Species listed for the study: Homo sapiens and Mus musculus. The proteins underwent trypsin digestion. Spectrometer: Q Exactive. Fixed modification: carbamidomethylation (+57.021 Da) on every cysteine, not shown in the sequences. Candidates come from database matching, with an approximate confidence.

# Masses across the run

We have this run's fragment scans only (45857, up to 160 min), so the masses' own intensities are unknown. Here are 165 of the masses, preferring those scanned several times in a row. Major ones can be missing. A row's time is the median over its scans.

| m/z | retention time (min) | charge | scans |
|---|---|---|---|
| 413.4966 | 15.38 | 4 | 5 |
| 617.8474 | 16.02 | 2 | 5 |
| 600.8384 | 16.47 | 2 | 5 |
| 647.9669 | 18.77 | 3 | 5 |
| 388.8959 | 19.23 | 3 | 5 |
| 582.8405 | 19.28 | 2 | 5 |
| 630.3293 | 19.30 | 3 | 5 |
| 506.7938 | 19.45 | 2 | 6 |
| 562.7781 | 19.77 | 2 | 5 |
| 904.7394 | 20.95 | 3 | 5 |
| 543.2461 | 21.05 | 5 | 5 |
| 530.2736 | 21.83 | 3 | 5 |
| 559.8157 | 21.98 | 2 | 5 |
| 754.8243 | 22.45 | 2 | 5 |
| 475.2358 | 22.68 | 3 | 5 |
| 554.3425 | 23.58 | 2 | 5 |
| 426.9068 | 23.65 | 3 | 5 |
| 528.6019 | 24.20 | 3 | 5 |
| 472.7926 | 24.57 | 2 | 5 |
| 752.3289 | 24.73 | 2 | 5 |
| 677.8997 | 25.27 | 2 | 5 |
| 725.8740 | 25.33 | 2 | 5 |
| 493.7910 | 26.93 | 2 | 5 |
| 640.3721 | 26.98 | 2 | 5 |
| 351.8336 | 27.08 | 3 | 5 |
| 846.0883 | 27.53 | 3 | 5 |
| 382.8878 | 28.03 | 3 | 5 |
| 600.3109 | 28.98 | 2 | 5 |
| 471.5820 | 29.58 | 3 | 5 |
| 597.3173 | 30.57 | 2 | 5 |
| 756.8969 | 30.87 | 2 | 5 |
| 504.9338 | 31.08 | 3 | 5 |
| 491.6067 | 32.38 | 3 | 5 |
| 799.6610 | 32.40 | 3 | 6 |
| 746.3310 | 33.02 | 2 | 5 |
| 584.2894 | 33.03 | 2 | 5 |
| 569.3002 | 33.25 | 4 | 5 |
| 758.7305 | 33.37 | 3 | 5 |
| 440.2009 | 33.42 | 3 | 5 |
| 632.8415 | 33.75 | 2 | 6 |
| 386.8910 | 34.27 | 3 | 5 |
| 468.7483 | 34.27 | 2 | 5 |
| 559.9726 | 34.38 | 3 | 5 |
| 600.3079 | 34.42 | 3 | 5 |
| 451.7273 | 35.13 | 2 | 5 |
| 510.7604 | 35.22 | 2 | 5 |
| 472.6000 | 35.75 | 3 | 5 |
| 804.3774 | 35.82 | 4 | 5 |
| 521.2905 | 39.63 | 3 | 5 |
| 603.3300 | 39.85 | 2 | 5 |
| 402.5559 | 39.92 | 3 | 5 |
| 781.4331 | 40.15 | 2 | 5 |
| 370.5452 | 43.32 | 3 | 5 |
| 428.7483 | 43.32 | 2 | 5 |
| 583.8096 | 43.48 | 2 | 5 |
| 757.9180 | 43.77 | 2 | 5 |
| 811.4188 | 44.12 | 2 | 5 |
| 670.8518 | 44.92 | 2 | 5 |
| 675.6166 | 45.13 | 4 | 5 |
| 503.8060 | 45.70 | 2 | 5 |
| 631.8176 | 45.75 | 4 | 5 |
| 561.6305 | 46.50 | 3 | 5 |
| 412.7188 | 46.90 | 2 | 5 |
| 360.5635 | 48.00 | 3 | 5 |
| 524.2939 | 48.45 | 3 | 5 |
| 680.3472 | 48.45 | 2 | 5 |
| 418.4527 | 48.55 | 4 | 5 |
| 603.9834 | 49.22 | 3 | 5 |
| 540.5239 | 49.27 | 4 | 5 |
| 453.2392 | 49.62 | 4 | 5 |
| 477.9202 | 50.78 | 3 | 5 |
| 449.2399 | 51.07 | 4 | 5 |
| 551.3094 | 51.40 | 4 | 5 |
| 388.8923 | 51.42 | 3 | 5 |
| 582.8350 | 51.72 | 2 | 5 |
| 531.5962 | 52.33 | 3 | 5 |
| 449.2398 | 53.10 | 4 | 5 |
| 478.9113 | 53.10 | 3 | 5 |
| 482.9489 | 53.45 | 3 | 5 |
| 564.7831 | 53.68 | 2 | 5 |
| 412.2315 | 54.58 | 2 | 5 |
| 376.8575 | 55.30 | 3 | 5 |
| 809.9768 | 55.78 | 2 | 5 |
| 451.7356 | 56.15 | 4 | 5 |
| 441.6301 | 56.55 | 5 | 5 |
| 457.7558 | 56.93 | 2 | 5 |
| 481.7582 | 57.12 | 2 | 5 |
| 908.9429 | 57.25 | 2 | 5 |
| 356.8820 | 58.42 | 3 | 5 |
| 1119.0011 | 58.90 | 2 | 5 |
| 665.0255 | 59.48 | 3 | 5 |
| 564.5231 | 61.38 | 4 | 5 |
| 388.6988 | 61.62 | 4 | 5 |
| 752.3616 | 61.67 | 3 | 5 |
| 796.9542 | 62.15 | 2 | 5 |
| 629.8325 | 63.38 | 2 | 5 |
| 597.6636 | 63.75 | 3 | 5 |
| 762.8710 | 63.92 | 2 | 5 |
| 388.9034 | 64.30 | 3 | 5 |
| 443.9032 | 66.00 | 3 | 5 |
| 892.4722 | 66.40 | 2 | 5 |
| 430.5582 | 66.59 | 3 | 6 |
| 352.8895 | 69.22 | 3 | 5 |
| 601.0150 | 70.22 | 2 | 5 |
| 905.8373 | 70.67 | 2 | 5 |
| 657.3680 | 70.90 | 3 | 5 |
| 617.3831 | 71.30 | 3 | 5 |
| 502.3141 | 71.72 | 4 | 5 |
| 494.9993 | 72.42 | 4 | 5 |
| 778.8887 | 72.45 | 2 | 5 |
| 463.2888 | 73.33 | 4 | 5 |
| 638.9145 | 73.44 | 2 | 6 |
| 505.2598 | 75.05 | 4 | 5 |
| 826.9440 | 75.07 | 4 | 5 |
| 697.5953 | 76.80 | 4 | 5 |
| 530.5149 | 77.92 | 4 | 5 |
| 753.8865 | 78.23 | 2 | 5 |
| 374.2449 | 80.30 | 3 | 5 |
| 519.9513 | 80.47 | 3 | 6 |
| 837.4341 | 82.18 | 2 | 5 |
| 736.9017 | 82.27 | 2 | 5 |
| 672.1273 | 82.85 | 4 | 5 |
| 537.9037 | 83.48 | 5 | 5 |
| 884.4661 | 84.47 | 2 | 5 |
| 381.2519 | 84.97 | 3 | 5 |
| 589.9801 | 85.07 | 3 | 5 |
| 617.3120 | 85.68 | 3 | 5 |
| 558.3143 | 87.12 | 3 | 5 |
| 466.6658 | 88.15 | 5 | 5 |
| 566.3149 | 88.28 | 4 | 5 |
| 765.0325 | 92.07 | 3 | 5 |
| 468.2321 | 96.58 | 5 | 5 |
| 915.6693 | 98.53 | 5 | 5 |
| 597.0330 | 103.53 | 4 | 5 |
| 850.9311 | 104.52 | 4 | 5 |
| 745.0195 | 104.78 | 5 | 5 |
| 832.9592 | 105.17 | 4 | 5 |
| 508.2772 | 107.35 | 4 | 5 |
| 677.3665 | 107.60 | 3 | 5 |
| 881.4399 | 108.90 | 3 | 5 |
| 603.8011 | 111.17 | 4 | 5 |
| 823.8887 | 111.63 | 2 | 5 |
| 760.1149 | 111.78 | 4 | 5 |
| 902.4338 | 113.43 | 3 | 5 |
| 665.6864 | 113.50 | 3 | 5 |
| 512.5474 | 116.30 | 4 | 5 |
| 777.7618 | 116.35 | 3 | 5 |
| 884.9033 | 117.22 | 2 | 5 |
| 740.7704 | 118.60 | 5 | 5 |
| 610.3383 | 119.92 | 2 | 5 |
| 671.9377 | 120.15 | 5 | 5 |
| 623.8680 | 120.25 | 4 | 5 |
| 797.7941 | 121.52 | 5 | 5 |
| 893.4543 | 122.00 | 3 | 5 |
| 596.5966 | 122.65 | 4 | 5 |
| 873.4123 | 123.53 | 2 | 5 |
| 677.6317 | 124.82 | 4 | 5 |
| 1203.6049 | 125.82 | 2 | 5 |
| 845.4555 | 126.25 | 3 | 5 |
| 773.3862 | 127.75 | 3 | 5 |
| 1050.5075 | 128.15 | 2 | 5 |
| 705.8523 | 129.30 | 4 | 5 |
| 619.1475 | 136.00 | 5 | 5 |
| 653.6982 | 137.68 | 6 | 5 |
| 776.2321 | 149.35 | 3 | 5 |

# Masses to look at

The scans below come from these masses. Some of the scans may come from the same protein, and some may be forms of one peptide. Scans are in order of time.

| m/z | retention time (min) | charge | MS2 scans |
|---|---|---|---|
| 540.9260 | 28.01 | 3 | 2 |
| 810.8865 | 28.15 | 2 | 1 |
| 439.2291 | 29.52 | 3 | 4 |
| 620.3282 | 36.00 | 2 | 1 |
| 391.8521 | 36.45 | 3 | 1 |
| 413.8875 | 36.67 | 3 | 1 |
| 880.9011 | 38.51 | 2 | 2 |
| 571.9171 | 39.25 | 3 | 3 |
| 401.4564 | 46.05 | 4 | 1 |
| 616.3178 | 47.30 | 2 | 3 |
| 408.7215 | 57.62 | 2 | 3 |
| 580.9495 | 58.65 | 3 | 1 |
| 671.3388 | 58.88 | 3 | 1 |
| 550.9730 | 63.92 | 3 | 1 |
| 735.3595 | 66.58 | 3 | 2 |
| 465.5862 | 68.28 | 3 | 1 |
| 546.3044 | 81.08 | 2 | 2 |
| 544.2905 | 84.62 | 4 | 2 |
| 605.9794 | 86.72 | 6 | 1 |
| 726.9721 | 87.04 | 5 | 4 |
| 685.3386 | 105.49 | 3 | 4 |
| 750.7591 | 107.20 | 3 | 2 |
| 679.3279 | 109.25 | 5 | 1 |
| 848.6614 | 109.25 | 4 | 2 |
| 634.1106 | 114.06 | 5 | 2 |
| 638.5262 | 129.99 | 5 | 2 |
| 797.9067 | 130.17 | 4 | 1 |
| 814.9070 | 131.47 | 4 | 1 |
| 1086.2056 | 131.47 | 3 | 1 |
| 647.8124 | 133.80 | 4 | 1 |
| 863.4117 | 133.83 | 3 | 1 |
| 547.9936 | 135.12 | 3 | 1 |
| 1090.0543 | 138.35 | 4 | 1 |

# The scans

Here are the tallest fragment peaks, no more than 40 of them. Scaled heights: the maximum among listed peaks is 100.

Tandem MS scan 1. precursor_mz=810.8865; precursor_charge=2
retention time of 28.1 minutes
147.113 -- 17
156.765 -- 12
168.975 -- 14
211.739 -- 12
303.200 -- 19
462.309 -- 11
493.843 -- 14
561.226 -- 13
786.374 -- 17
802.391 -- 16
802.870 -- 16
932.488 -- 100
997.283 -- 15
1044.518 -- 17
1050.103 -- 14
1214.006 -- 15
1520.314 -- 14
Putative peptide: SGSSGGQQPSGMKEGVK (0.90)
Interpreted peaks: y1 +K = 147.113 | y3 +GV = 303.200 | y9 = 932.488 | b7 = 561.226

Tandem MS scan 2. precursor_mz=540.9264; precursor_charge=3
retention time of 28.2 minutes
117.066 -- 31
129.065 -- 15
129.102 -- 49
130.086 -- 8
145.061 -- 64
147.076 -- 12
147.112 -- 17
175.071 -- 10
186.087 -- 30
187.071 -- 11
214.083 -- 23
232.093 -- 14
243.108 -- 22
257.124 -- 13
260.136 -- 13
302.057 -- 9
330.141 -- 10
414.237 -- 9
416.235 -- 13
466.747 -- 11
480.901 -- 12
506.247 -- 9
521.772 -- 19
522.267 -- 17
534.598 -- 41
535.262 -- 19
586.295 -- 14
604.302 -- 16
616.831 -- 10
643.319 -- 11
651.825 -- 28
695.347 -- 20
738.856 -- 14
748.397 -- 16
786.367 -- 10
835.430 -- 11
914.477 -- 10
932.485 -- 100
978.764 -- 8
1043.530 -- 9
Putative peptide: SGSSGGQQPSGMKEGVK (0.90)
Interpreted peaks: y1 +K = 147.112 | y7 = 748.397 | y8 +S = 835.430 | y9 +P = 932.485 | y9(2+) = 466.747 | y13(2+) = 651.825 | y14(2+) +S = 695.347 | y15(2+) +S = 738.856 | b2 +SG = 145.061 | b3 +S = 232.093 | y1-H2O = 129.102 | y1-NH3 = 130.086 | y4-H2O = 414.237 | y9-H2O = 914.477 | y10-NH3 = 1043.530 | y10-H2O(2+) = 521.772 | y10-NH3(2+) = 522.267 | y11-NH3(2+) = 586.295 | y13-NH3(2+) = 643.319 | b3-H2O = 214.083 | a2 = 117.066 | int. SS-CO = 147.076 | int. SS = 175.071 | int. GQ = 186.087 | int. EG = 187.071 | int. GGQ = 243.108 | int. QQ = 257.124 | int. SGGQ = 330.141

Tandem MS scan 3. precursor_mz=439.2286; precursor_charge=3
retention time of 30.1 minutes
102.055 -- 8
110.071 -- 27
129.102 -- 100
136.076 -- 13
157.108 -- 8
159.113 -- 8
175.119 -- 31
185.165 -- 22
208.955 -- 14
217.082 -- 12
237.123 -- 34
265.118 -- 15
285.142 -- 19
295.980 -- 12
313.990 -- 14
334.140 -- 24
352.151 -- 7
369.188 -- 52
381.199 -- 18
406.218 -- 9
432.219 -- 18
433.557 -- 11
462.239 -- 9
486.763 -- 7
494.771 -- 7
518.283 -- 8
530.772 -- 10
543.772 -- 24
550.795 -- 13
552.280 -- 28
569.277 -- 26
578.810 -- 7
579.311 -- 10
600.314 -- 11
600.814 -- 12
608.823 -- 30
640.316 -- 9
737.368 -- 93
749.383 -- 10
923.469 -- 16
Putative peptide: KTYSVPAHQER (0.99)
Interpreted peaks: y1 +R = 175.119 | y3 +QE = 432.219 | y4 +H = 569.277 | y4(2+) = 285.142 | y5 +A = 640.316 | y6 +P = 737.368 | y6(2+) = 369.188 | y8 +SV = 923.469 | y8(2+) = 462.239 | y9(2+) +Y = 543.772 | b5 = 579.311 | y1-H2O = 157.108 | prec-NH3(3+) = 433.557 | int. TY-CO = 237.123 | int. TY = 265.118 | int. TYS-H2O = 334.140 | int. TYS = 352.151 | imm E = 102.055 | imm H = 110.071 | imm Y = 136.076

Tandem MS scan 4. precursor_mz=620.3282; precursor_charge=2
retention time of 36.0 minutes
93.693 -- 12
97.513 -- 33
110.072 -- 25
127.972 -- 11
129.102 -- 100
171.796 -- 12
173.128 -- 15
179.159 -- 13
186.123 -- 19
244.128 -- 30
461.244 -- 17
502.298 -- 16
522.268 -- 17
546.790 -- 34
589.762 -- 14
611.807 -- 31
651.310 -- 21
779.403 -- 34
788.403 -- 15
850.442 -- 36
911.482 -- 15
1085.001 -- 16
Putative peptide: FGGKAKEYSPR (0.99)
Interpreted peaks: y4 = 522.268 | y5 +E = 651.310 | y6 +K = 779.403 | y7 +A = 850.442 | y10(2+) +GGK = 546.790 | b5 = 461.244 | prec-NH3(2+) = 611.807

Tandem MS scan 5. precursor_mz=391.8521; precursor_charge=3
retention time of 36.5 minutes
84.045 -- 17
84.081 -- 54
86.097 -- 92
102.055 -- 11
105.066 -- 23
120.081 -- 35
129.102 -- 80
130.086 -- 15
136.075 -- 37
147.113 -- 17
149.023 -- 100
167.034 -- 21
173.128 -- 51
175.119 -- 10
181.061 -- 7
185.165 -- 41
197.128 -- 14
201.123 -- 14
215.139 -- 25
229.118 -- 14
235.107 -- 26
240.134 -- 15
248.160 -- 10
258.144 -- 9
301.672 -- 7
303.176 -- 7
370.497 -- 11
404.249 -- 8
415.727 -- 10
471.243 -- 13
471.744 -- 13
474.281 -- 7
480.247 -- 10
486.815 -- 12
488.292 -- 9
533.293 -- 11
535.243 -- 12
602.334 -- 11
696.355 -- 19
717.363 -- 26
Putative peptide: SQDFYEKEK (0.99)
Interpreted peaks: y1 +K = 147.113 | y3 +KE = 404.249 | y4 +E = 533.293 | y5 +Y = 696.355 | y1-H2O = 129.102 | y1-NH3 = 130.086 | y2-H2O = 258.144 | y8-NH3(2+) = 535.243 | imm E-H2O = 84.045 | imm K-NH3 = 84.081 | imm E = 102.055 | imm F = 120.081 | imm Y = 136.075

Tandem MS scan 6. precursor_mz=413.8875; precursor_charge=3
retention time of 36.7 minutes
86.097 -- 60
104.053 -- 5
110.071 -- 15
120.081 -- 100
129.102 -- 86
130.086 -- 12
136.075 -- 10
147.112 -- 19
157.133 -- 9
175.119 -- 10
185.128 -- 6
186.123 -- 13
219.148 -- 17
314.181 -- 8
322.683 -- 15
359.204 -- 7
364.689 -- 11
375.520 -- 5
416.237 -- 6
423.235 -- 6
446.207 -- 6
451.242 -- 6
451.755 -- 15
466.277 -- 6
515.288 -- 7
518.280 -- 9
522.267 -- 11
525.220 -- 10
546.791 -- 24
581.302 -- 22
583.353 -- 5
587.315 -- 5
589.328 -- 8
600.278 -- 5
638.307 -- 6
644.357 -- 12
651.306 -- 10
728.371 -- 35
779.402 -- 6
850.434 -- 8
The same neutral mass as scan 4, at another charge. Shared peaks include scan 4's y4, y5, y6, y7 and y10(2+).
Putative peptide: FGGKAKEYSPR (0.99)
Interpreted peaks: y1 +R = 175.119 | y3 +SP = 359.204 | y4 +Y = 522.267 | y5 +E = 651.306 | y6 +K = 779.402 | y7 +A = 850.434 | y9(2+) +GK = 518.280 | y10(2+) +G = 546.791 | int. GGKA = 314.181 | imm F = 120.081 | imm Y = 136.075

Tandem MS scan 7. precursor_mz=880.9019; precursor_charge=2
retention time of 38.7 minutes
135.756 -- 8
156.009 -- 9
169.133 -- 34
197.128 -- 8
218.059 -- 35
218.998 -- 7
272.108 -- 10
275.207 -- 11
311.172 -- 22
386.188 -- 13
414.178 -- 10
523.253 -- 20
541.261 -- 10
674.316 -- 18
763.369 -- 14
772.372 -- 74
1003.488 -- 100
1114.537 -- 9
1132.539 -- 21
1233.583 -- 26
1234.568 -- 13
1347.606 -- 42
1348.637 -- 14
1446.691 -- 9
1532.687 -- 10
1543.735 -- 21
Putative peptide: GCPVNTEPSGPTCEKK (0.90)
Interpreted peaks: y2 +KK = 275.207 | y9 = 1003.488 | y10 +E = 1132.539 | y11 +T = 1233.583 | y12 +N = 1347.606 | y12(2+) = 674.316 | y13 +V = 1446.691 | y14 +P = 1543.735 | y14(2+) = 772.372 | b2 +GC = 218.059 | b4 +PV = 414.178 | y10-H2O = 1114.537 | y14-H2O(2+) = 763.369 | a4 = 386.188 | int. PV-CO = 169.133 | int. PV = 197.128 | int. PVN = 311.172 | int. PVNTE = 541.261

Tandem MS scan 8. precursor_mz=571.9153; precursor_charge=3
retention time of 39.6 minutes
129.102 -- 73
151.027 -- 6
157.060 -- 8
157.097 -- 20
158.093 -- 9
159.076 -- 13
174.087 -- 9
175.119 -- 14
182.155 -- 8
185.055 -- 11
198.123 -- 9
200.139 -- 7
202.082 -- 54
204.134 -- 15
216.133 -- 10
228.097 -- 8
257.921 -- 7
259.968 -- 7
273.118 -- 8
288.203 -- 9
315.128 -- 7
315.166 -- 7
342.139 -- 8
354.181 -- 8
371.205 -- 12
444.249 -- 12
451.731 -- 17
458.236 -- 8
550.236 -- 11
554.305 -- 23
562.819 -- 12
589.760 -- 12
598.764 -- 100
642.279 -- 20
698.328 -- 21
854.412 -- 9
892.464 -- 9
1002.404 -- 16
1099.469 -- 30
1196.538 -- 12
Putative peptide: SNASASPPSGCPMHEGK (0.99)
Interpreted peaks: y2 +GK = 204.134 | y6 = 698.328 | y9 +SGC = 1002.404 | y10 +P = 1099.469 | y10(2+) = 550.236 | y11(2+) +P = 598.764 | y12(2+) +S = 642.279 | b2 +SN = 202.082 | b3 +A = 273.118 | y1-H2O = 129.102 | y3-H2O = 315.166 | y11-H2O(2+) = 589.760 | b2-NH3 = 185.055 | b4-H2O = 342.139 | a2 = 174.087 | int. AS = 159.076

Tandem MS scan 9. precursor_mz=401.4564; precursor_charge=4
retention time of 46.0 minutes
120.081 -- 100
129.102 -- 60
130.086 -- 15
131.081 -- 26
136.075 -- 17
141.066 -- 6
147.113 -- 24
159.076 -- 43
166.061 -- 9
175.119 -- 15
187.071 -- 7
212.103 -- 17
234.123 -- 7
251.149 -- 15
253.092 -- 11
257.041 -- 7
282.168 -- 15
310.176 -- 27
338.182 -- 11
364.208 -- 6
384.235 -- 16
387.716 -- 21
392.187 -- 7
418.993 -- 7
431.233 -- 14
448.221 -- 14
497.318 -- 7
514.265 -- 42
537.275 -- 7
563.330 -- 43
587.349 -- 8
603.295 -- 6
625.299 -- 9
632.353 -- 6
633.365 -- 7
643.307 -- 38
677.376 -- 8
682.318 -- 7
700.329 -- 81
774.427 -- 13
Putative peptide: FIHDQTSPNPKYR (0.99)
Interpreted peaks: y1 +R = 175.119 | y2 +Y = 338.182 | y4 +PK = 563.330 | y4(2+) = 282.168 | y5 +N = 677.376 | y6 +P = 774.427 | y6(2+) = 387.716 | y7(2+) +S = 431.233 | y10(2+) +DQT = 603.295 | y11(3+) +H = 448.221 | y9-NH3(2+) = 537.275 | imm F = 120.081 | imm Y = 136.075

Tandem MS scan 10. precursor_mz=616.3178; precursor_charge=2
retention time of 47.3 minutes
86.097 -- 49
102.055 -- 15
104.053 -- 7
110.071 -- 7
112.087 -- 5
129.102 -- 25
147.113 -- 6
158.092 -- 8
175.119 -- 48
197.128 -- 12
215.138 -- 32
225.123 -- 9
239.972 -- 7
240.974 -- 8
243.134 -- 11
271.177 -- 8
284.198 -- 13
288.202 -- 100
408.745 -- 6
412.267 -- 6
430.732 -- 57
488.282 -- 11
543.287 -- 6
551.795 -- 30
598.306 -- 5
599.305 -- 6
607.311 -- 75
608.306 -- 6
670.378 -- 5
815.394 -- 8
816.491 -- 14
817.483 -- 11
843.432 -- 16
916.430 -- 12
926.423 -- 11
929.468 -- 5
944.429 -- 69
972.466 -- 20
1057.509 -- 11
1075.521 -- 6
Putative peptide: ELESREAELR (0.99)
Interpreted peaks: y1 +R = 175.119 | y2 +L = 288.202 | y4 +AE = 488.282 | y7(2+) +SRE = 430.732 | y9(2+) +LE = 551.795 | b2 +EL = 243.134 | b7 = 815.394 | b8 +E = 944.429 | b9 +L = 1057.509 | y1-NH3 = 158.092 | y2-NH3 = 271.177 | y7-NH3 = 843.432 | y8-NH3 = 972.466 | y9-NH3(2+) = 543.287 | b2-H2O = 225.123 | b8-H2O = 926.423 | a1 = 102.055 | a2 = 215.138 | a8 = 916.430 | prec-H2O(2+) = 607.311 | imm L/I = 86.097 | imm R-NH3 = 112.087

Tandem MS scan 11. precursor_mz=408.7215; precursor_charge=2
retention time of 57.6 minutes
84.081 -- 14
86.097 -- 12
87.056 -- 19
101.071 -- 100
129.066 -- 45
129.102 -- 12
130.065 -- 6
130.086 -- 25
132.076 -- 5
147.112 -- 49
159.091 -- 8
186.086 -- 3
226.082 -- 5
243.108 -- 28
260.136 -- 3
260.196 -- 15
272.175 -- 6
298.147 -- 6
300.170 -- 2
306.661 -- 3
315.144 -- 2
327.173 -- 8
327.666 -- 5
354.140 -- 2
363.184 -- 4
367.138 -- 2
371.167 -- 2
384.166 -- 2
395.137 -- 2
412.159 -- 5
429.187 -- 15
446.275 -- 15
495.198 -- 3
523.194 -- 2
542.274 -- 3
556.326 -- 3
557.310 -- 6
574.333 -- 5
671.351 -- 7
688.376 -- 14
Putative peptide: GANQWIK (0.99)
Interpreted peaks: y1 +K = 147.112 | y2 +I = 260.196 | y3 +W = 446.275 | y4 +Q = 574.333 | y5 +N = 688.376 | b2 +GA = 129.066 | b3 +N = 243.108 | b4 +Q = 371.167 | y1-H2O = 129.102 | y1-NH3 = 130.086 | y4-H2O = 556.326 | y4-NH3 = 557.310 | y5-NH3 = 671.351 | b3-NH3 = 226.082 | b4-NH3 = 354.140 | a2 = 101.071 | int. AN = 186.086 | int. WI-CO = 272.175 | int. WI = 300.170 | int. QW = 315.144 | int. NQW = 429.187 | int. NQWI = 542.274 | imm K-NH3 = 84.081 | imm L/I = 86.097 | imm N = 87.056 | imm W = 159.091

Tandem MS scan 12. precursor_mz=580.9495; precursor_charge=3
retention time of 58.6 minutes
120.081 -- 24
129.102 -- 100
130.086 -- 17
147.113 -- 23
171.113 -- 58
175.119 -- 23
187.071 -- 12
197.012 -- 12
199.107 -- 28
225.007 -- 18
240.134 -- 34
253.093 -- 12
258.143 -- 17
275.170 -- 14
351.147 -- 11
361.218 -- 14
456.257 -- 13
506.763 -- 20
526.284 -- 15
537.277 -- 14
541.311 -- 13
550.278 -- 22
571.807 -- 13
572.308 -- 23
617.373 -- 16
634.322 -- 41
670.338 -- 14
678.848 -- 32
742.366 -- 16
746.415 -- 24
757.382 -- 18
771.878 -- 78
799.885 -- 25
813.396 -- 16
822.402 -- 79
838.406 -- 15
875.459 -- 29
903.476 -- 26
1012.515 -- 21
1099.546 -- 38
Putative peptide: PTGEGSISHEEQKSVR (0.90)
Interpreted peaks: y1 +R = 175.119 | y3 +SV = 361.218 | y5 +QK = 617.373 | y6 +E = 746.415 | y7 +E = 875.459 | y8 +H = 1012.515 | y8(2+) = 506.763 | y9 +S = 1099.546 | y9(2+) = 550.278 | y12(2+) +GSI = 678.848 | y14(2+) +GE = 771.878 | y15(2+) +T = 822.402 | b2 +PT = 199.107 | y12-NH3(2+) = 670.338 | y15-H2O(2+) = 813.396 | a2 = 171.113 | int. GE = 187.071 | int. GSI-H2O = 240.134 | int. GSI = 258.143

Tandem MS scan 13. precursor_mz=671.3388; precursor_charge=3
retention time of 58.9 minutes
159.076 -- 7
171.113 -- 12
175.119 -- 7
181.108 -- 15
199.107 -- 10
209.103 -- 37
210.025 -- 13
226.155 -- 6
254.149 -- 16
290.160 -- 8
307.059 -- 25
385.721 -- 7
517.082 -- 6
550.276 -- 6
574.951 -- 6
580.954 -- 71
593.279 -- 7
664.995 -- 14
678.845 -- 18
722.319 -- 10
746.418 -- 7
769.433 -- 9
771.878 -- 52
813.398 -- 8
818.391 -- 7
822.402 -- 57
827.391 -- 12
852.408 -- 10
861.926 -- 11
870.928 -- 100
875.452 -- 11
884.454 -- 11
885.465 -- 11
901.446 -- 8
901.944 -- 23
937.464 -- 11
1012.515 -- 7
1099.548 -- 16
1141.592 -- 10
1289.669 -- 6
Compared with scan 12, the neutral mass is about 271.17 Da heavier. The peaks in common include that scan's y6, y7, y8, y9, y9(2+), y12(2+), y14(2+) and y15(2+).
Putative peptide: ASLPTGEGSISHEEQKSVR (0.99)
Interpreted peaks: y1 +R = 175.119 | y6 = 746.418 | y7 +E = 875.452 | y8 +H = 1012.515 | y9 +S = 1099.548 | y9(2+) = 550.276 | y12(2+) +GSI = 678.845 | y14(2+) +GE = 771.878 | y15(2+) +T = 822.402 | y16(2+) +P = 870.928 | y16(3+) = 580.954 | b2 +AS = 159.076 | y15-H2O(2+) = 813.398 | y16-H2O(2+) = 861.926 | b3-H2O = 254.149 | int. PT-CO = 171.113 | int. PT = 199.107

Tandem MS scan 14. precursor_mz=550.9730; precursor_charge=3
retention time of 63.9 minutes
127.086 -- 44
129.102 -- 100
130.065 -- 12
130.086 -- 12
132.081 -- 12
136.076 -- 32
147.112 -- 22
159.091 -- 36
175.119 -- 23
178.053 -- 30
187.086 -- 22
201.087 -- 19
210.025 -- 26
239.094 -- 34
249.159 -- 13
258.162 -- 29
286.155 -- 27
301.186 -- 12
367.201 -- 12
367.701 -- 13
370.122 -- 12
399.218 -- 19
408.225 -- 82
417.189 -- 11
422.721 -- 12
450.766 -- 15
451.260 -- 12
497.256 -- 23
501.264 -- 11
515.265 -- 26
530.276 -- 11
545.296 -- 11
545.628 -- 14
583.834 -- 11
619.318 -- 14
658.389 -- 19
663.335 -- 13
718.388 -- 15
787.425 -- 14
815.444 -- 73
Putative peptide: RMELKADQLYKQK (0.90)
Interpreted peaks: y1 +K = 147.112 | b3 +RME = 417.189 | b4 +L = 530.276 | b7(2+) +KAD = 422.721 | y1-H2O = 129.102 | y1-NH3 = 130.086 | prec-NH3(3+) = 545.296 | imm Y = 136.076 | prec-NH3(3+) 13C = 545.628

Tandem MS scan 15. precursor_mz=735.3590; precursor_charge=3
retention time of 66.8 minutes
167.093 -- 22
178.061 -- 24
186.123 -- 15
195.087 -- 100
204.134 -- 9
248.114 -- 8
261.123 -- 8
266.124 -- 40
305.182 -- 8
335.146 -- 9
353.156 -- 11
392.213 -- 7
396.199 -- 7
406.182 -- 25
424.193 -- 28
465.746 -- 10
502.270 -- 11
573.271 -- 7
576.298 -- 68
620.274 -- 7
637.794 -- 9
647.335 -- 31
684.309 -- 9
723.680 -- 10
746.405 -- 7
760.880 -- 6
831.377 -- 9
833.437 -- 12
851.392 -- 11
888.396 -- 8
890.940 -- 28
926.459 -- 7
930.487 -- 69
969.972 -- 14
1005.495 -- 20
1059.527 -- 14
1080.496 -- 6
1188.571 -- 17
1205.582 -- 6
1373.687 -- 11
Putative peptide: GHASAPYFGKEEPSVAPSSTGK (0.99)
Interpreted peaks: y2 +GK = 204.134 | y3 +T = 305.182 | y4 +S = 392.213 | y6 +PS = 576.298 | y7 +A = 647.335 | y8 +V = 746.405 | y9 +S = 833.437 | y10 +P = 930.487 | y10(2+) = 465.746 | y11 +E = 1059.527 | y12 +E = 1188.571 | y14 +GK = 1373.687 | y15(2+) +F = 760.880 | y17(2+) +PY = 890.940 | y18(2+) +A = 926.459 | y19(2+) +S = 969.972 | y20(2+) +A = 1005.495 | b2 +GH = 195.087 | b3 +A = 266.124 | b4 +S = 353.156 | b5 +A = 424.193 | b6(2+) +P = 261.123 | b7 +Y = 684.309 | b8 +F = 831.377 | b9 +G = 888.396 | b11(2+) +KE = 573.271 | b12(2+) +E = 637.794 | y2-H2O = 186.123 | b3-H2O = 248.114 | b4-H2O = 335.146 | b5-H2O = 406.182 | a2 = 167.093 | a5 = 396.199

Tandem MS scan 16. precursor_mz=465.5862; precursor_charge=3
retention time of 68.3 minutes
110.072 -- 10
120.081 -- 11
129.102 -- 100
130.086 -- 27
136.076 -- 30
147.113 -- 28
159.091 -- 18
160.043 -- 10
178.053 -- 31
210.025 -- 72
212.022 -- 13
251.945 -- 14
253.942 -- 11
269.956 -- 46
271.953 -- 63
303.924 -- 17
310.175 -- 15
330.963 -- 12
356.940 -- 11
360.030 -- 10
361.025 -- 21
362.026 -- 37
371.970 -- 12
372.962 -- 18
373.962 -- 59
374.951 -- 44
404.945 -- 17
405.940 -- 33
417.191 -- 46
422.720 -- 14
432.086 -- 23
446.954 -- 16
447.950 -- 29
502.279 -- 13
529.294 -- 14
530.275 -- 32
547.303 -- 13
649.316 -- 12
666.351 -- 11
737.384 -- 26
Relative to scan 14, the neutral mass is about 256.16 Da lighter. The peaks in common include scan 14's b3, b4, b7(2+) and y1.
Putative peptide: RMELKADQLYK (0.99)
Interpreted peaks: y1 +K = 147.113 | y2 +Y = 310.175 | y5 +DQL = 666.351 | y6 +A = 737.384 | b3 +RME = 417.191 | b4 +L = 530.275 | b7(2+) +KAD = 422.720 | y1-H2O = 129.102 | y1-NH3 = 130.086 | y5-NH3 = 649.316 | a4 = 502.279 | imm Y = 136.076

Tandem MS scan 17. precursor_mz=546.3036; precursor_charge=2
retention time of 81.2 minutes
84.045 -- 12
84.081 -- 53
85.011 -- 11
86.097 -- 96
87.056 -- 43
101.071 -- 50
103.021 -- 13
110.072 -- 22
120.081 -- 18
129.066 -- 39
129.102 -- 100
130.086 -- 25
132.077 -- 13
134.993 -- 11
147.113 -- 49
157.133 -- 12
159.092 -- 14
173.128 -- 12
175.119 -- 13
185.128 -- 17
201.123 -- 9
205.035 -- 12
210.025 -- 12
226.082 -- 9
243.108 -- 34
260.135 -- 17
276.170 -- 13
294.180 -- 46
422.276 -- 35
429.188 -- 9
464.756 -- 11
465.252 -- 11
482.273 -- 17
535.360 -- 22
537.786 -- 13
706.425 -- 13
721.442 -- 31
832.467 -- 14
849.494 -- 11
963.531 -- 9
Relative to scan 11, the neutral mass is about 275.16 Da heavier. Recurring here: scan 11's b2, b3 and y1. Shifted by that mass: that scan's y2 to 535.360 (y4 here), y3 to 721.442 (y5 here), y4 to 849.494 (y6 here), y5 to 963.531 (y7 here).
Putative peptide: GANQWIKFK (0.99)
Interpreted peaks: y1 +K = 147.113 | y2 +F = 294.180 | y3 +K = 422.276 | y4 +I = 535.360 | y5 +W = 721.442 | y6 +Q = 849.494 | y7 +N = 963.531 | y7(2+) = 482.273 | b2 +GA = 129.066 | b3 +N = 243.108 | y1-H2O = 129.102 | y1-NH3 = 130.086 | y2-H2O = 276.170 | y6-NH3 = 832.467 | b3-NH3 = 226.082 | a2 = 101.071 | prec-NH3(2+) = 537.786 | int. NQW = 429.188 | imm Q-NH3 = 84.045 | imm K-NH3 = 84.081 | imm L/I = 86.097 | imm N = 87.056 | imm F = 120.081 | imm W = 159.092

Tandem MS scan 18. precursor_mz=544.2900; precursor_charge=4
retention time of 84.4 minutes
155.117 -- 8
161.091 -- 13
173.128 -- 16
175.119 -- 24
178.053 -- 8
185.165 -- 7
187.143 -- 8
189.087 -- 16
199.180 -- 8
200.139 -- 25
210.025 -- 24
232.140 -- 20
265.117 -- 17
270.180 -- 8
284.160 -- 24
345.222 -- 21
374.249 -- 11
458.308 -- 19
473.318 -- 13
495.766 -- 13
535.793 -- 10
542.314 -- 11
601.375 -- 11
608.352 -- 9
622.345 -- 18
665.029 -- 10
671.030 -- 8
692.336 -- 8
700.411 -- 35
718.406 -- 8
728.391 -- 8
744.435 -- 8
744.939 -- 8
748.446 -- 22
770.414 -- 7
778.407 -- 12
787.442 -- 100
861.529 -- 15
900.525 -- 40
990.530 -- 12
Putative peptide: YEQEHAAIQDKLFQVAKR (0.99)
Interpreted peaks: y1 +R = 175.119 | y3 +AK = 374.249 | y4 +V = 473.318 | y5 +Q = 601.375 | y6 +F = 748.446 | y7 +L = 861.529 | y13(2+) = 744.435 | y14(3+) +H = 542.314 | y17(3+) +EQE = 671.030 | y10-NH3(2+) = 608.352 | y12-NH3(2+) = 700.411 | a2 = 265.117 | y13(2+) 13C = 744.939

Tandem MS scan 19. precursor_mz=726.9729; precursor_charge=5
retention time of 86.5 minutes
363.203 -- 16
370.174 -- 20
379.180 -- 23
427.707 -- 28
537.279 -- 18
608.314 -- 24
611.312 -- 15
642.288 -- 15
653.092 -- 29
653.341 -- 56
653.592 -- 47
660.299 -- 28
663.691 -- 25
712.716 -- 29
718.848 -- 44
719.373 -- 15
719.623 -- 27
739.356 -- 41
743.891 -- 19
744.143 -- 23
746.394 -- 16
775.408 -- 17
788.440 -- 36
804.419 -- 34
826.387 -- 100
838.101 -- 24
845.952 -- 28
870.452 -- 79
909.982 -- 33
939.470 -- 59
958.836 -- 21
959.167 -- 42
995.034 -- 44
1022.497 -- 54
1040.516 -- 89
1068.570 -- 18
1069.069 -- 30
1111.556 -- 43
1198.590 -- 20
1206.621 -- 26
Putative peptide: MKEPSSPPPAPTSSTFGLQDGNLRAPHKESTLPR (0.90)
Interpreted peaks: y14(2+) = 788.440 | y15(2+) +D = 845.952 | y16(2+) +Q = 909.982 | y18(2+) +GL = 995.034 | y18(3+) = 663.691 | y19(2+) +F = 1068.570 | y19(3+) = 712.716 | y20(3+) +T = 746.394 | y21(3+) +S = 775.408 | y22(3+) +S = 804.419 | y23(3+) +T = 838.101 | y24(3+) +P = 870.452 | y27(3+) +PPA = 958.836 | b6 = 660.299 | b7(2+) +P = 379.180 | b8(2+) +P = 427.707 | b10 +PA = 1022.497 | b6-H2O = 642.288 | b7-H2O(2+) = 370.174 | int. PPPA = 363.203 | y27(3+) 13C = 959.167 | y19(2+) 13C = 1069.069
Probably co-isolated: AGAGSATLSMAYAGAR (2+), giving y5 = 537.279 | y6 = 608.314 | y7 = 739.356 | y8 = 826.387 | y9 = 939.470 | y10 = 1040.516 | y11 = 1111.556 | y12 = 1198.590

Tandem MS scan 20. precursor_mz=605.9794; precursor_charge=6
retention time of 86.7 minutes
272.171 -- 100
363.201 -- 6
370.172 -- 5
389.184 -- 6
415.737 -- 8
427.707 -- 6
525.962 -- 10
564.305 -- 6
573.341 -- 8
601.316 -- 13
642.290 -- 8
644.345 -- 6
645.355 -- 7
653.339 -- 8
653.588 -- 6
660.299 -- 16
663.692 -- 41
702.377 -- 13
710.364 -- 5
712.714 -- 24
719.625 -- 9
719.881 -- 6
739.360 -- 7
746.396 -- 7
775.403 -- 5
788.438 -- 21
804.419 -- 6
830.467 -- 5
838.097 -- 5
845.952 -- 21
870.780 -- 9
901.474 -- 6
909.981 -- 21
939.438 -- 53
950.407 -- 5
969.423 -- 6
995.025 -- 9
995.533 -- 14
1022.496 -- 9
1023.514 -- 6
The same neutral mass as scan 19, in a different charge state and at about the same time. Shared peaks include scan 19's y16(2+), y18(2+), y18(3+), y19(3+), y20(3+), y21(3+), y22(3+) and y23(3+).
Putative peptide: MKEPSSPPPAPTSSTFGLQDGNLRAPHKESTLPR (0.99)
Interpreted peaks: y2 +PR = 272.171 | y6 = 702.377 | y7 +K = 830.467 | y7(2+) = 415.737 | y14(2+) = 788.438 | y14(3+) = 525.962 | y15(2+) +D = 845.952 | y15(3+) = 564.305 | y16(2+) +Q = 909.981 | y18(2+) +GL = 995.025 | y18(3+) = 663.692 | y19(3+) +F = 712.714 | y20(3+) +T = 746.396 | y21(3+) +S = 775.403 | y22(3+) +S = 804.419 | y23(3+) +T = 838.097 | b3 +MKE = 389.184 | b6 +PSS = 660.299 | b8(2+) +PP = 427.707 | b10 +PA = 1022.496 | y16-NH3(2+) = 901.474 | b6-H2O = 642.290 | b7-H2O(2+) = 370.172 | int. PPPA = 363.201 | y18(2+) 13C = 995.533

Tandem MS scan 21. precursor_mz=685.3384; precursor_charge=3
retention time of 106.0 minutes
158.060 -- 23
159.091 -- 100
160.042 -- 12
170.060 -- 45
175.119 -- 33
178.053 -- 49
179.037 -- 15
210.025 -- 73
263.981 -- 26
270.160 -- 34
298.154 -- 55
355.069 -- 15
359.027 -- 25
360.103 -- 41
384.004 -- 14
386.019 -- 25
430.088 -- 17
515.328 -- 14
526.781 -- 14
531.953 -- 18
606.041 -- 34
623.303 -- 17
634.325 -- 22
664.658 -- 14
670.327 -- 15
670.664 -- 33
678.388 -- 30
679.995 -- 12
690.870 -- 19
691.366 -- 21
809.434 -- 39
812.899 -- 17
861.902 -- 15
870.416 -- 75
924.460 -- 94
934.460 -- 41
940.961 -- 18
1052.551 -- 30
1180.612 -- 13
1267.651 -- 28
Putative peptide: WKDEDISQKDMYNIIR (0.99)
Interpreted peaks: y1 +R = 175.119 | y4 +NII = 515.328 | y5 +Y = 678.388 | y6 +M = 809.434 | y7 +D = 924.460 | y8 +K = 1052.551 | y8(2+) = 526.781 | y9 +Q = 1180.612 | y10 +S = 1267.651 | y10(2+) = 634.325 | y11(2+) +I = 690.870 | y13(2+) +ED = 812.899 | y14(2+) +D = 870.416 | y15(2+) +K = 934.460 | y14-NH3(2+) = 861.902 | b2-NH3 = 298.154 | int. DED = 360.103 | imm W = 159.091 | y11(2+) 13C = 691.366

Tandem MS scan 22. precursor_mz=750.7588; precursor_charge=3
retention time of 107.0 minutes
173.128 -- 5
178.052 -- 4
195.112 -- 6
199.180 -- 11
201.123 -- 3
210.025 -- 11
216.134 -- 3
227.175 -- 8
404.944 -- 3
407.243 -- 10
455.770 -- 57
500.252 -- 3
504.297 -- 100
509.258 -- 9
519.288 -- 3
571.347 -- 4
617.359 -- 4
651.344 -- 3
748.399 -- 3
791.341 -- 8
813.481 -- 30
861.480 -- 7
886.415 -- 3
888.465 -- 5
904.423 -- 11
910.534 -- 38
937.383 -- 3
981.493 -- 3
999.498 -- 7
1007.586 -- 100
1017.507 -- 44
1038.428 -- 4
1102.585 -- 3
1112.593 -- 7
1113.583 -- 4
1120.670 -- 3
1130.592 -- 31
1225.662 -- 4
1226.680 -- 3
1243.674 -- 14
Putative peptide: LLSKETSEELLPPPVQTQIK (0.90)
Interpreted peaks: y5 = 617.359 | y7 +PV = 813.481 | y7(2+) = 407.243 | y8 +P = 910.534 | y8(2+) = 455.770 | y9 +P = 1007.586 | y9(2+) = 504.297 | y10 +L = 1120.670 | b2 +LL = 227.175 | b5 +SKE = 571.347 | b8 +TSE = 888.465 | b9 +E = 1017.507 | b9(2+) = 509.258 | b10 +L = 1130.592 | b11 +L = 1243.674 | b9-H2O = 999.498 | b9-H2O(2+) = 500.252 | b11-H2O = 1225.662 | a2 = 199.180 | int. LS-CO = 173.128 | int. PP = 195.112 | int. LS = 201.123 | int. SK = 216.134 | int. PPPVQ = 519.288 | int. PPVQTQ = 651.344

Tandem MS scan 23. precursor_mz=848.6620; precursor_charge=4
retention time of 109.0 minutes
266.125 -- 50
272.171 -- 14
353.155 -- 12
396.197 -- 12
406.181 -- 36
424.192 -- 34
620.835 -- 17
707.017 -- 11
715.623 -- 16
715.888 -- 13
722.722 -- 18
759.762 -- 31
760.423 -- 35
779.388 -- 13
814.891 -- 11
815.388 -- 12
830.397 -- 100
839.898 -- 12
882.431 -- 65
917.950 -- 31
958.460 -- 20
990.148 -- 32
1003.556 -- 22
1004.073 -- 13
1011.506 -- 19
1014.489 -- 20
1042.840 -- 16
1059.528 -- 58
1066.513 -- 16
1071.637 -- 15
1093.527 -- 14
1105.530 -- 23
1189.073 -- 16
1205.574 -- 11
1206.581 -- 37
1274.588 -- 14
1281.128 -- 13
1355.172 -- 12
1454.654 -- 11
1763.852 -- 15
Relative to scan 15, this peptide measures about 1187.56 Da heavier. The peaks in common include scan 15's b3, b4 and b5. Moved by the same mass, divided by the ion's charge: scan 15's y6 to 1763.852 (y16 here), y10(2+) to 1059.528 (y20(2+) here).
Putative peptide: GHASAPYFGKEEPSVAPSSTGKTFQPGSWMPR (0.90)
Interpreted peaks: y2 +PR = 272.171 | y7 = 830.397 | y8 +Q = 958.460 | y9 +F = 1105.530 | y10 +T = 1206.581 | y16 = 1763.852 | y16(2+) = 882.431 | y17(2+) +A = 917.950 | y20(2+) +PSV = 1059.528 | y24(2+) = 1281.128 | y27(3+) +PYF = 990.148 | y29(3+) +SA = 1042.840 | y30(3+) +A = 1066.513 | b3 +GHA = 266.125 | b4 +S = 353.155 | b5 +A = 424.192 | b12 = 1274.588 | b16(2+) = 814.891 | b22(2+) = 1093.527 | b5-H2O = 406.181 | a5 = 396.197 | b16(2+) 13C = 815.388

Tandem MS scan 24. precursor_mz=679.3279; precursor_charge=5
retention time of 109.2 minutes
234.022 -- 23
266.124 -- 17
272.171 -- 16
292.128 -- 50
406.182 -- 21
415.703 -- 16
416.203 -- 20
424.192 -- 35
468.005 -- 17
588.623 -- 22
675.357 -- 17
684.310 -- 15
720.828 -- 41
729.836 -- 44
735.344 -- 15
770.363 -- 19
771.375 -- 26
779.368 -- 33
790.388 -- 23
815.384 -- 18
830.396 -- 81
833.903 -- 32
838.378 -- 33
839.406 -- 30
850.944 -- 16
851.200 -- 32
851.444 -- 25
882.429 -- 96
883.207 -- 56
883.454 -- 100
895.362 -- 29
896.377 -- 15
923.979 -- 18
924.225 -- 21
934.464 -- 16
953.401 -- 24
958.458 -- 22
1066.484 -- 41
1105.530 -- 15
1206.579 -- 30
Putative peptide: GHASAPYFGKEEPSVAPSSTGKTFQPGSWMPR picked at isotope +1 (0.90)
Interpreted peaks: y2 +PR = 272.171 | y7 = 830.396 | y7(2+) = 415.703 | y8 +Q = 958.458 | y9 +F = 1105.530 | y10 +T = 1206.579 | y14(2+) = 790.388 | y15(2+) +S = 833.903 | y16(2+) +P = 882.429 | y16(3+) = 588.623 | b3 +GHA = 266.124 | b5 +SA = 424.192 | b7 +PY = 684.310 | b14(2+) = 729.836 | b15(2+) +V = 779.368 | b5-H2O = 406.182 | b14-H2O(2+) = 720.828 | b15-H2O(2+) = 770.363 | y7(2+) 13C = 416.203

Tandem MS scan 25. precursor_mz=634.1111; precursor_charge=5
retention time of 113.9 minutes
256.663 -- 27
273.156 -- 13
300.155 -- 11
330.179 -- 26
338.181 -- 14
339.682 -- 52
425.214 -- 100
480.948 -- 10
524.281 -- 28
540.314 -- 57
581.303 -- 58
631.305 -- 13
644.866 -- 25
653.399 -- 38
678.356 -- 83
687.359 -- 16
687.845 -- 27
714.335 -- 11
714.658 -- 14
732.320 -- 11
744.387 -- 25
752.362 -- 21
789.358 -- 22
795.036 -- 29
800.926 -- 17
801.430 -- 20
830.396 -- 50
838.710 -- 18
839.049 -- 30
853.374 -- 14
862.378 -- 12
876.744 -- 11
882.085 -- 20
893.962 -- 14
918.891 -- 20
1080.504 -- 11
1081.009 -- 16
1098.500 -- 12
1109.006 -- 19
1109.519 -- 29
Putative peptide: SGKGPILMELQTYRYHGHSMSDPGVSYR (0.90)
Interpreted peaks: y2 +YR = 338.181 | y3 +S = 425.214 | y4 +V = 524.281 | y5 +G = 581.303 | y6 +P = 678.356 | y6(2+) = 339.682 | y10 = 1098.500 | y20(3+) = 795.036 | y21(3+) +M = 838.710 | b3 +SGK = 273.156 | b4 +G = 330.179 | b6 +PI = 540.314 | b7 +L = 653.399 | b22(3+) = 830.396 | y21(3+) 13C = 839.049

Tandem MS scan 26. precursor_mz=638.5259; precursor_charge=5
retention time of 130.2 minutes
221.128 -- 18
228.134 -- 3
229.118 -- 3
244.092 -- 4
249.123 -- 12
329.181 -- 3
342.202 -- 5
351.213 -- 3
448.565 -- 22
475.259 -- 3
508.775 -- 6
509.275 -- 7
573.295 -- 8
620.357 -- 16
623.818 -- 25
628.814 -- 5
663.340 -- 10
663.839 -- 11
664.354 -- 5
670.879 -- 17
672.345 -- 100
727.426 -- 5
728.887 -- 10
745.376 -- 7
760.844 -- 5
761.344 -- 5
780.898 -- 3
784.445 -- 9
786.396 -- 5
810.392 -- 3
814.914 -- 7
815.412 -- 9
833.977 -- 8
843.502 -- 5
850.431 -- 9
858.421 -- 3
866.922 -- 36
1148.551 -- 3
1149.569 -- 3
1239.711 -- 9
Putative peptide: IVEAANKKEVDYEAGDIPTEWEAWIRR (0.90)
Interpreted peaks: y5(2+) = 351.213 | y7(2+) +WE = 508.775 | y8(2+) +E = 573.295 | y9(2+) +T = 623.818 | y10(2+) +P = 672.345 | y10(3+) = 448.565 | y11(2+) +I = 728.887 | y12(2+) +D = 786.396 | y13(2+) +G = 814.914 | y14(2+) +A = 850.431 | b3 +IVE = 342.202 | b13(2+) = 745.376 | b14(2+) +A = 780.898 | b16(2+) +GD = 866.922 | y10-H2O(2+) = 663.340 | y10-NH3(2+) = 663.839 | int. VE = 229.118 | int. AGD = 244.092 | y7(2+) 13C = 509.275 | y13(2+) 13C = 815.412

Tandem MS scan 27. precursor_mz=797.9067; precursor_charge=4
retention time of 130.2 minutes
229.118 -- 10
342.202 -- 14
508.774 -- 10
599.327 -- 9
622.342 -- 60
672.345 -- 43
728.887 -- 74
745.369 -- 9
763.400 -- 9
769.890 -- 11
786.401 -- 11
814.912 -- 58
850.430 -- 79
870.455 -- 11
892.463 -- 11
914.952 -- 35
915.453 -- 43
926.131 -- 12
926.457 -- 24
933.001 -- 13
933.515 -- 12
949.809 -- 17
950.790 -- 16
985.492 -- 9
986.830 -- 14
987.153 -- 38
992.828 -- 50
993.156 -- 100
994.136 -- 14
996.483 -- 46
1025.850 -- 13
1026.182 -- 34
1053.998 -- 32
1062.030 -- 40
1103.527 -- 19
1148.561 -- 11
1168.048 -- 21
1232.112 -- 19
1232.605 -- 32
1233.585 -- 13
The same neutral mass as scan 26, at another charge and at about the same time. Shared peaks include that scan's b3, y7(2+), y10(2+), y11(2+), y12(2+), y13(2+) and y14(2+).
Putative peptide: IVEAANKKEVDYEAGDIPTEWEAWIRR (0.99)
Interpreted peaks: y7(2+) = 508.774 | y10(2+) +PTE = 672.345 | y11(2+) +I = 728.887 | y12(2+) +D = 786.401 | y13(2+) +G = 814.912 | y14(2+) +A = 850.430 | y15(2+) +E = 914.952 | y16(2+) +Y = 996.483 | y17(2+) +D = 1053.998 | y18(2+) +V = 1103.527 | y19(2+) +E = 1168.048 | y23(3+) = 926.131 | y24(3+) +A = 949.809 | y25(3+) +E = 992.828 | y26(3+) +V = 1025.850 | b3 +IVE = 342.202 | b11(2+) = 599.327 | int. VE = 229.118 | y15(2+) 13C = 915.453 | y25(3+) 13C = 993.156 | y26(3+) 13C = 1026.182

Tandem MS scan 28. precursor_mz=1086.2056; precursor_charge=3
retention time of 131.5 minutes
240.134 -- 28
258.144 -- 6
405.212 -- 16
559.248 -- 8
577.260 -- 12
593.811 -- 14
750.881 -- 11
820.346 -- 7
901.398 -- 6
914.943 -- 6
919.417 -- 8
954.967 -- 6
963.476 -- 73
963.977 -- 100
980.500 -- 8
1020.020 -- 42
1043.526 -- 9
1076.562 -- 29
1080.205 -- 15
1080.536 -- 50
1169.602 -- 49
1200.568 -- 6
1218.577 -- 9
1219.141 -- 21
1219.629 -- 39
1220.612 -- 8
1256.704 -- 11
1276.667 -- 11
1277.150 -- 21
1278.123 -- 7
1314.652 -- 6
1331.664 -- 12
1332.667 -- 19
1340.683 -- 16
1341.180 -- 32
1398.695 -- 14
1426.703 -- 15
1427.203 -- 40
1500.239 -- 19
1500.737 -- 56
Putative peptide: EKFGDQDVWILPQAEWQPGETLRGTAER (0.90)
Interpreted peaks: y11(2+) = 593.811 | y13(2+) +WQ = 750.881 | y16(2+) +QAE = 914.943 | y17(2+) +P = 963.476 | y18(2+) +L = 1020.020 | y19(2+) +I = 1076.562 | y20(2+) +W = 1169.602 | y21(2+) +V = 1219.141 | y23(2+) +QD = 1340.683 | y25(2+) +GD = 1426.703 | y26(2+) +F = 1500.239 | b2 +EK = 258.144 | b3 +F = 405.212 | b5 +GD = 577.260 | b7 +QD = 820.346 | b8 +V = 919.417 | b10 +WI = 1218.577 | b11 +L = 1331.664 | y17-NH3(2+) = 954.967 | b2-H2O = 240.134 | b5-H2O = 559.248 | b8-H2O = 901.398 | b10-H2O = 1200.568 | prec-H2O(3+) = 1080.205 | prec-NH3(3+) = 1080.536 | y17(2+) 13C = 963.977 | b11 13C = 1332.667 | y23(2+) 13C = 1341.180 | y25(2+) 13C = 1427.203 | y26(2+) 13C = 1500.737

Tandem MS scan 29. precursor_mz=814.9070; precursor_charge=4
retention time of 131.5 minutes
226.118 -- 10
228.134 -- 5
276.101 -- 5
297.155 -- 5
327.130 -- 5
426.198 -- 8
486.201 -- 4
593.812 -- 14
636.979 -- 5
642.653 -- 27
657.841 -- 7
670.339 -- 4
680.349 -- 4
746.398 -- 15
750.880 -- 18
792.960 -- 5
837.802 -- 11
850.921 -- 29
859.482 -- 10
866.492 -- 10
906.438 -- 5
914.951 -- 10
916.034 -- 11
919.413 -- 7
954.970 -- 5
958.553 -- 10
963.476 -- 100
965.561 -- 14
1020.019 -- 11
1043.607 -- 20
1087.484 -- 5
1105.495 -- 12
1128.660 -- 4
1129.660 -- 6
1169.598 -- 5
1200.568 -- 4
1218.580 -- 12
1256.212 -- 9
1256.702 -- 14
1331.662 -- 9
The same neutral mass as scan 28, at another charge and at about the same time. Shared peaks include scan 28's b10, b11, y11(2+), y13(2+), y16(2+), y17(2+), y18(2+) and y20(2+).
Putative peptide: EKFGDQDVWILPQAEWQPGETLRGTAER (0.90)
Interpreted peaks: y11(2+) = 593.812 | y12(2+) +Q = 657.841 | y13(2+) +W = 750.880 | y15(2+) +AE = 850.921 | y16(2+) +Q = 914.951 | y17(2+) +P = 963.476 | y17(3+) = 642.653 | y18(2+) +L = 1020.019 | y18(3+) = 680.349 | y20(2+) +WI = 1169.598 | b8 = 919.413 | b9 +W = 1105.495 | b10 +I = 1218.580 | b11 +L = 1331.662 | y16-NH3(2+) = 906.438 | y17-NH3(2+) = 954.970 | b9-H2O = 1087.484 | b10-H2O = 1200.568 | int. PQ = 226.118 | int. PQA = 297.155 | int. PQAE = 426.198

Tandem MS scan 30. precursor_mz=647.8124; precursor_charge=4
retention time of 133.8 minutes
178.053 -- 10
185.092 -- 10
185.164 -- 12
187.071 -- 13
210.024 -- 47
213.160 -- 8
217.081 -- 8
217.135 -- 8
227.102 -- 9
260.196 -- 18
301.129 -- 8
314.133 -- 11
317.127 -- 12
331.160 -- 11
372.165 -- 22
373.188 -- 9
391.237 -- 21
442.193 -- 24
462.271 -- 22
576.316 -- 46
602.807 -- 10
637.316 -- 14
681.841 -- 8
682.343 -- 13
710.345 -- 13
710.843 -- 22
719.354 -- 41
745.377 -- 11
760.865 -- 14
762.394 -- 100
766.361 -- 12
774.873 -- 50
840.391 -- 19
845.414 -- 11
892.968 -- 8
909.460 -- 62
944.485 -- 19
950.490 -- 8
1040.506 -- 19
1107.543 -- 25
Putative peptide: ADSEKKWVYPSEQMFWNAMLK (0.99)
Interpreted peaks: y2 +LK = 260.196 | y3 +M = 391.237 | y4 +A = 462.271 | y5 +N = 576.316 | y6 +W = 762.394 | y7 +F = 909.460 | y8 +M = 1040.506 | b2 +AD = 187.071 | b7 = 845.414 | b8 +V = 944.485 | b9 +Y = 1107.543 | b10(2+) +P = 602.807 | b12(2+) +SE = 710.843 | b13(2+) +Q = 774.873 | b14(2+) +M = 840.391 | y6-NH3 = 745.377 | y6-NH3(2+) = 373.188 | b11-H2O(2+) = 637.316 | b13-NH3(2+) = 766.361 | int. PS = 185.092 | int. SE = 217.081 | int. WN = 301.129 | int. PSE = 314.133 | int. NAM = 317.127 | int. WNA = 372.165 | int. PSEQ = 442.193

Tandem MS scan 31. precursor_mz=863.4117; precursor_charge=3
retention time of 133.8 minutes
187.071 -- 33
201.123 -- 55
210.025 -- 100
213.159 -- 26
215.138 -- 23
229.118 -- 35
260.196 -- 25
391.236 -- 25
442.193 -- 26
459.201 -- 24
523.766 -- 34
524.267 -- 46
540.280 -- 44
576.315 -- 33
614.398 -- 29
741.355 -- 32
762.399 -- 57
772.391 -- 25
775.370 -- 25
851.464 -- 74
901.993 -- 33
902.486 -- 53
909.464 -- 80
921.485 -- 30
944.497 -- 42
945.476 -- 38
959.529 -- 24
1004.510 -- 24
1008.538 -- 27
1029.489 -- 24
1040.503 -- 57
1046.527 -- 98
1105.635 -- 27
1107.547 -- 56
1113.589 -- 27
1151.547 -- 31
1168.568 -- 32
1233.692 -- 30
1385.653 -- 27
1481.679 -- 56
The same neutral mass as scan 30, in a different charge state and at about the same time. The peaks in common include scan 30's b8, b9, y2, y3, y5, y6, y7 and y8.
Putative peptide: ADSEKKWVYPSEQMFWNAMLK (0.99)
Interpreted peaks: y2 +LK = 260.196 | y3 +M = 391.236 | y5 +NA = 576.315 | y6 +W = 762.399 | y7 +F = 909.464 | y8 +M = 1040.503 | y9 +Q = 1168.568 | y12 +PSE = 1481.679 | y12(2+) = 741.355 | y16(2+) = 1029.489 | b2 +AD = 187.071 | b8 = 944.497 | b9 +Y = 1107.547 | y9-NH3 = 1151.547 | int. PSEQ = 442.193

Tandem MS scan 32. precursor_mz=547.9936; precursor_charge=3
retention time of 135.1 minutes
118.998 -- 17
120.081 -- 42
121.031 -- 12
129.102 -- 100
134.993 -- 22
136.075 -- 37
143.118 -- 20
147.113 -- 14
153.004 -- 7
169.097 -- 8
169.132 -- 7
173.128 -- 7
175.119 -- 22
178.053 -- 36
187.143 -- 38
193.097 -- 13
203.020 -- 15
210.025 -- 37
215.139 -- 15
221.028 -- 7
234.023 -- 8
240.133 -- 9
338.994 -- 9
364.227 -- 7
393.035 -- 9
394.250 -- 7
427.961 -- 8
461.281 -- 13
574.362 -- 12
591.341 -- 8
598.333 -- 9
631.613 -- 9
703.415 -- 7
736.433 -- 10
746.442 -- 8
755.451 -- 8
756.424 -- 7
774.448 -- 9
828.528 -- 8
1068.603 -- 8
Putative peptide: GLSVREILAELTGRK (0.99)
Interpreted peaks: y1 +K = 147.113 | y4 +TGR = 461.281 | y5 +L = 574.362 | y6 +E = 703.415 | y7 +A = 774.448 | y13(2+) = 736.433 | b7 = 755.451 | b10 +LAE = 1068.603 | b11(2+) +L = 591.341 | y1-H2O = 129.102 | y7-H2O = 756.424 | b3-H2O = 240.133 | a2 = 143.118

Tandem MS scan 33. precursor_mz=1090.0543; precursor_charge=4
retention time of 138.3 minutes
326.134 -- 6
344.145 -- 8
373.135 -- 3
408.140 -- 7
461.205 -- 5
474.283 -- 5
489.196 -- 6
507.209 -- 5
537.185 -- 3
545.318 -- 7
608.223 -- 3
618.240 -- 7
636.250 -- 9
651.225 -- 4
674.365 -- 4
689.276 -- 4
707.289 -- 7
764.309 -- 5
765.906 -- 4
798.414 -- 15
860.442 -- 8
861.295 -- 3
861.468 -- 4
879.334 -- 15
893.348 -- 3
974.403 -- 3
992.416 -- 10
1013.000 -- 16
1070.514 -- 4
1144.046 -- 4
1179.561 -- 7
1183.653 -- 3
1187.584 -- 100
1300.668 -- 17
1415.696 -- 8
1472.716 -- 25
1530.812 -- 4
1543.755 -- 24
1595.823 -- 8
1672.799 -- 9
Putative peptide: LVLNRNPVNYFAEVEQIAFDPSNMPPGIEASPDKMLQGR (0.60)
Interpreted peaks: y15 = 1595.823 | y15(2+) = 798.414 | y19(2+) = 1013.000 | y20(2+) +D = 1070.514 | y21(2+) +F = 1144.046 | y22(2+) +A = 1179.561 | b10 = 1183.653 | b13 +FAE = 1530.812 | b13(2+) = 765.906
Probably co-isolated: EVDYEAGDIPTEWEAWIR (2+), giving b3 = 344.145 | y3 = 474.283 | b4 = 507.209 | y4 = 545.318 | b5 = 636.250 | y5 = 674.365 | b6 = 707.289 | b7 = 764.309 | y6 = 860.442 | b8 = 879.334 | b9 = 992.416 | y9 = 1187.584 | y10 = 1300.668 | y11 = 1415.696 | y12 = 1472.716 | y13 = 1543.755 | y14 = 1672.799

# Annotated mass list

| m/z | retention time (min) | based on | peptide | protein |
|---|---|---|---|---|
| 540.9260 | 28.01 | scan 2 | SGSSGGQQPSGMKEGVK | CHCHD6 |
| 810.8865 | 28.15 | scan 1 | SGSSGGQQPSGMKEGVK | CHCHD6 |
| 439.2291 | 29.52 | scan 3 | KTYSVPAHQER | HCCS |
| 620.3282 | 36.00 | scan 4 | FGGKAKEYSPR | HCCS |
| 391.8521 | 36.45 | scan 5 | SQDFYEKEK | NDUFAF2 |
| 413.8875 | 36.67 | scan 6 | FGGKAKEYSPR | HCCS |
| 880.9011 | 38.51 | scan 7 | GCPVNTEPSGPTCEKK | HCCS |
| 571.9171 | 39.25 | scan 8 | SNASASPPSGCPMHEGK | HCCS |
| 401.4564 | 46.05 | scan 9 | FIHDQTSPNPKYR | SLC25A1 |
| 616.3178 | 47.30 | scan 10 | ELESREAELR | CHCHD6 |
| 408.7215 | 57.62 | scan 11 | GANQWIK | PDHA1 |
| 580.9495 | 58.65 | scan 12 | PTGEGSISHEEQKSVR | CHCHD6 |
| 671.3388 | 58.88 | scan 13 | ASLPTGEGSISHEEQKSVR | CHCHD6 |
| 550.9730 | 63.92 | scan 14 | RMELKADQLYKQK | PDHA1 (or a close relative) |
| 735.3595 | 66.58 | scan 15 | GHASAPYFGKEEPSVAPSSTGK | NDUFAF2 |
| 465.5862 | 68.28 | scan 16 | RMELKADQLYK | PDHA1 (or a close relative) |
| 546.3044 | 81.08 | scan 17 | GANQWIKFK | PDHA1 |
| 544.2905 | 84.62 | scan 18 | YEQEHAAIQDKLFQVAKR | CHCHD6 |
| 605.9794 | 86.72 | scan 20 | MKEPSSPPPAPTSSTFGLQDGNLRAPHKESTLPR | CHCHD6 |
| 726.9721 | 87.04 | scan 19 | MKEPSSPPPAPTSSTFGLQDGNLRAPHKESTLPR | CHCHD6 |
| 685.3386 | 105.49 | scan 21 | WKDEDISQKDMYNIIR | HCCS |
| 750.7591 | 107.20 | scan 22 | LLSKETSEELLPPPVQTQIK | NDUFAF2 |
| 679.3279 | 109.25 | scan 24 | GHASAPYFGKEEPSVAPSSTGKTFQPGSWMPR picked at isotope +1 | NDUFAF2 |
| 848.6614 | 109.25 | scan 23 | GHASAPYFGKEEPSVAPSSTGKTFQPGSWMPR | NDUFAF2 |
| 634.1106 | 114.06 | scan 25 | SGKGPILMELQTYRYHGHSMSDPGVSYR | PDHA1 (or a close relative) |
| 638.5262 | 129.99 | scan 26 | IVEAANKKEVDYEAGDIPTEWEAWIRR | NDUFAF2 |
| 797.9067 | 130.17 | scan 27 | IVEAANKKEVDYEAGDIPTEWEAWIRR | NDUFAF2 |
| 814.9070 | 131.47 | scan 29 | EKFGDQDVWILPQAEWQPGETLRGTAER | MRPL46 |
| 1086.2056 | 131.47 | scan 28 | EKFGDQDVWILPQAEWQPGETLRGTAER | MRPL46 |
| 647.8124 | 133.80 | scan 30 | ADSEKKWVYPSEQMFWNAMLK | HCCS |
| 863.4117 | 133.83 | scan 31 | ADSEKKWVYPSEQMFWNAMLK | HCCS |
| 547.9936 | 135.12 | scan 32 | GLSVREILAELTGRK | PDHA1 |
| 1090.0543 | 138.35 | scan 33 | LVLNRNPVNYFAEVEQIAFDPSNMPPGIEASPDKMLQGR (uncertain) | CAT, if the peptide is right |

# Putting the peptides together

- Scans 1, 2, 10, 12, 13, 18, 19 and 20: 6 peptides of MICOS complex subunit MIC25 (CHCHD6, Q9BRQ6). These scans cover residues 38-88, 90-107, 118-136 and 140-149 of its 235 residues.
- Scans 3, 4, 6, 7, 8, 21, 30 and 31: 6 peptides of Holocytochrome c-type synthase (HCCS, P53701). These scans cover residues 15-31, 34-59, 112-132, 137-152 and 185-195 of its 268 residues.
- Scans 5, 15, 22, 23, 24, 26 and 27: 5 peptides of NADH dehydrogenase [ubiquinone] 1 alpha subcomplex assembly factor 2 (NDUFAF2, Q8N183). These scans cover residues 51-77 and 102-162 of its 169 residues.
- Scans 11, 14, 16, 17, 25 and 32: 6 peptides of Pyruvate dehydrogenase E1 component subunit alpha, somatic form, mitochondrial (PDHA1, P08559). These scans cover residues 73-85, 128-142, 275-302 and 379-387 of its 390 residues. 3 of the peptides could also come from a close relative.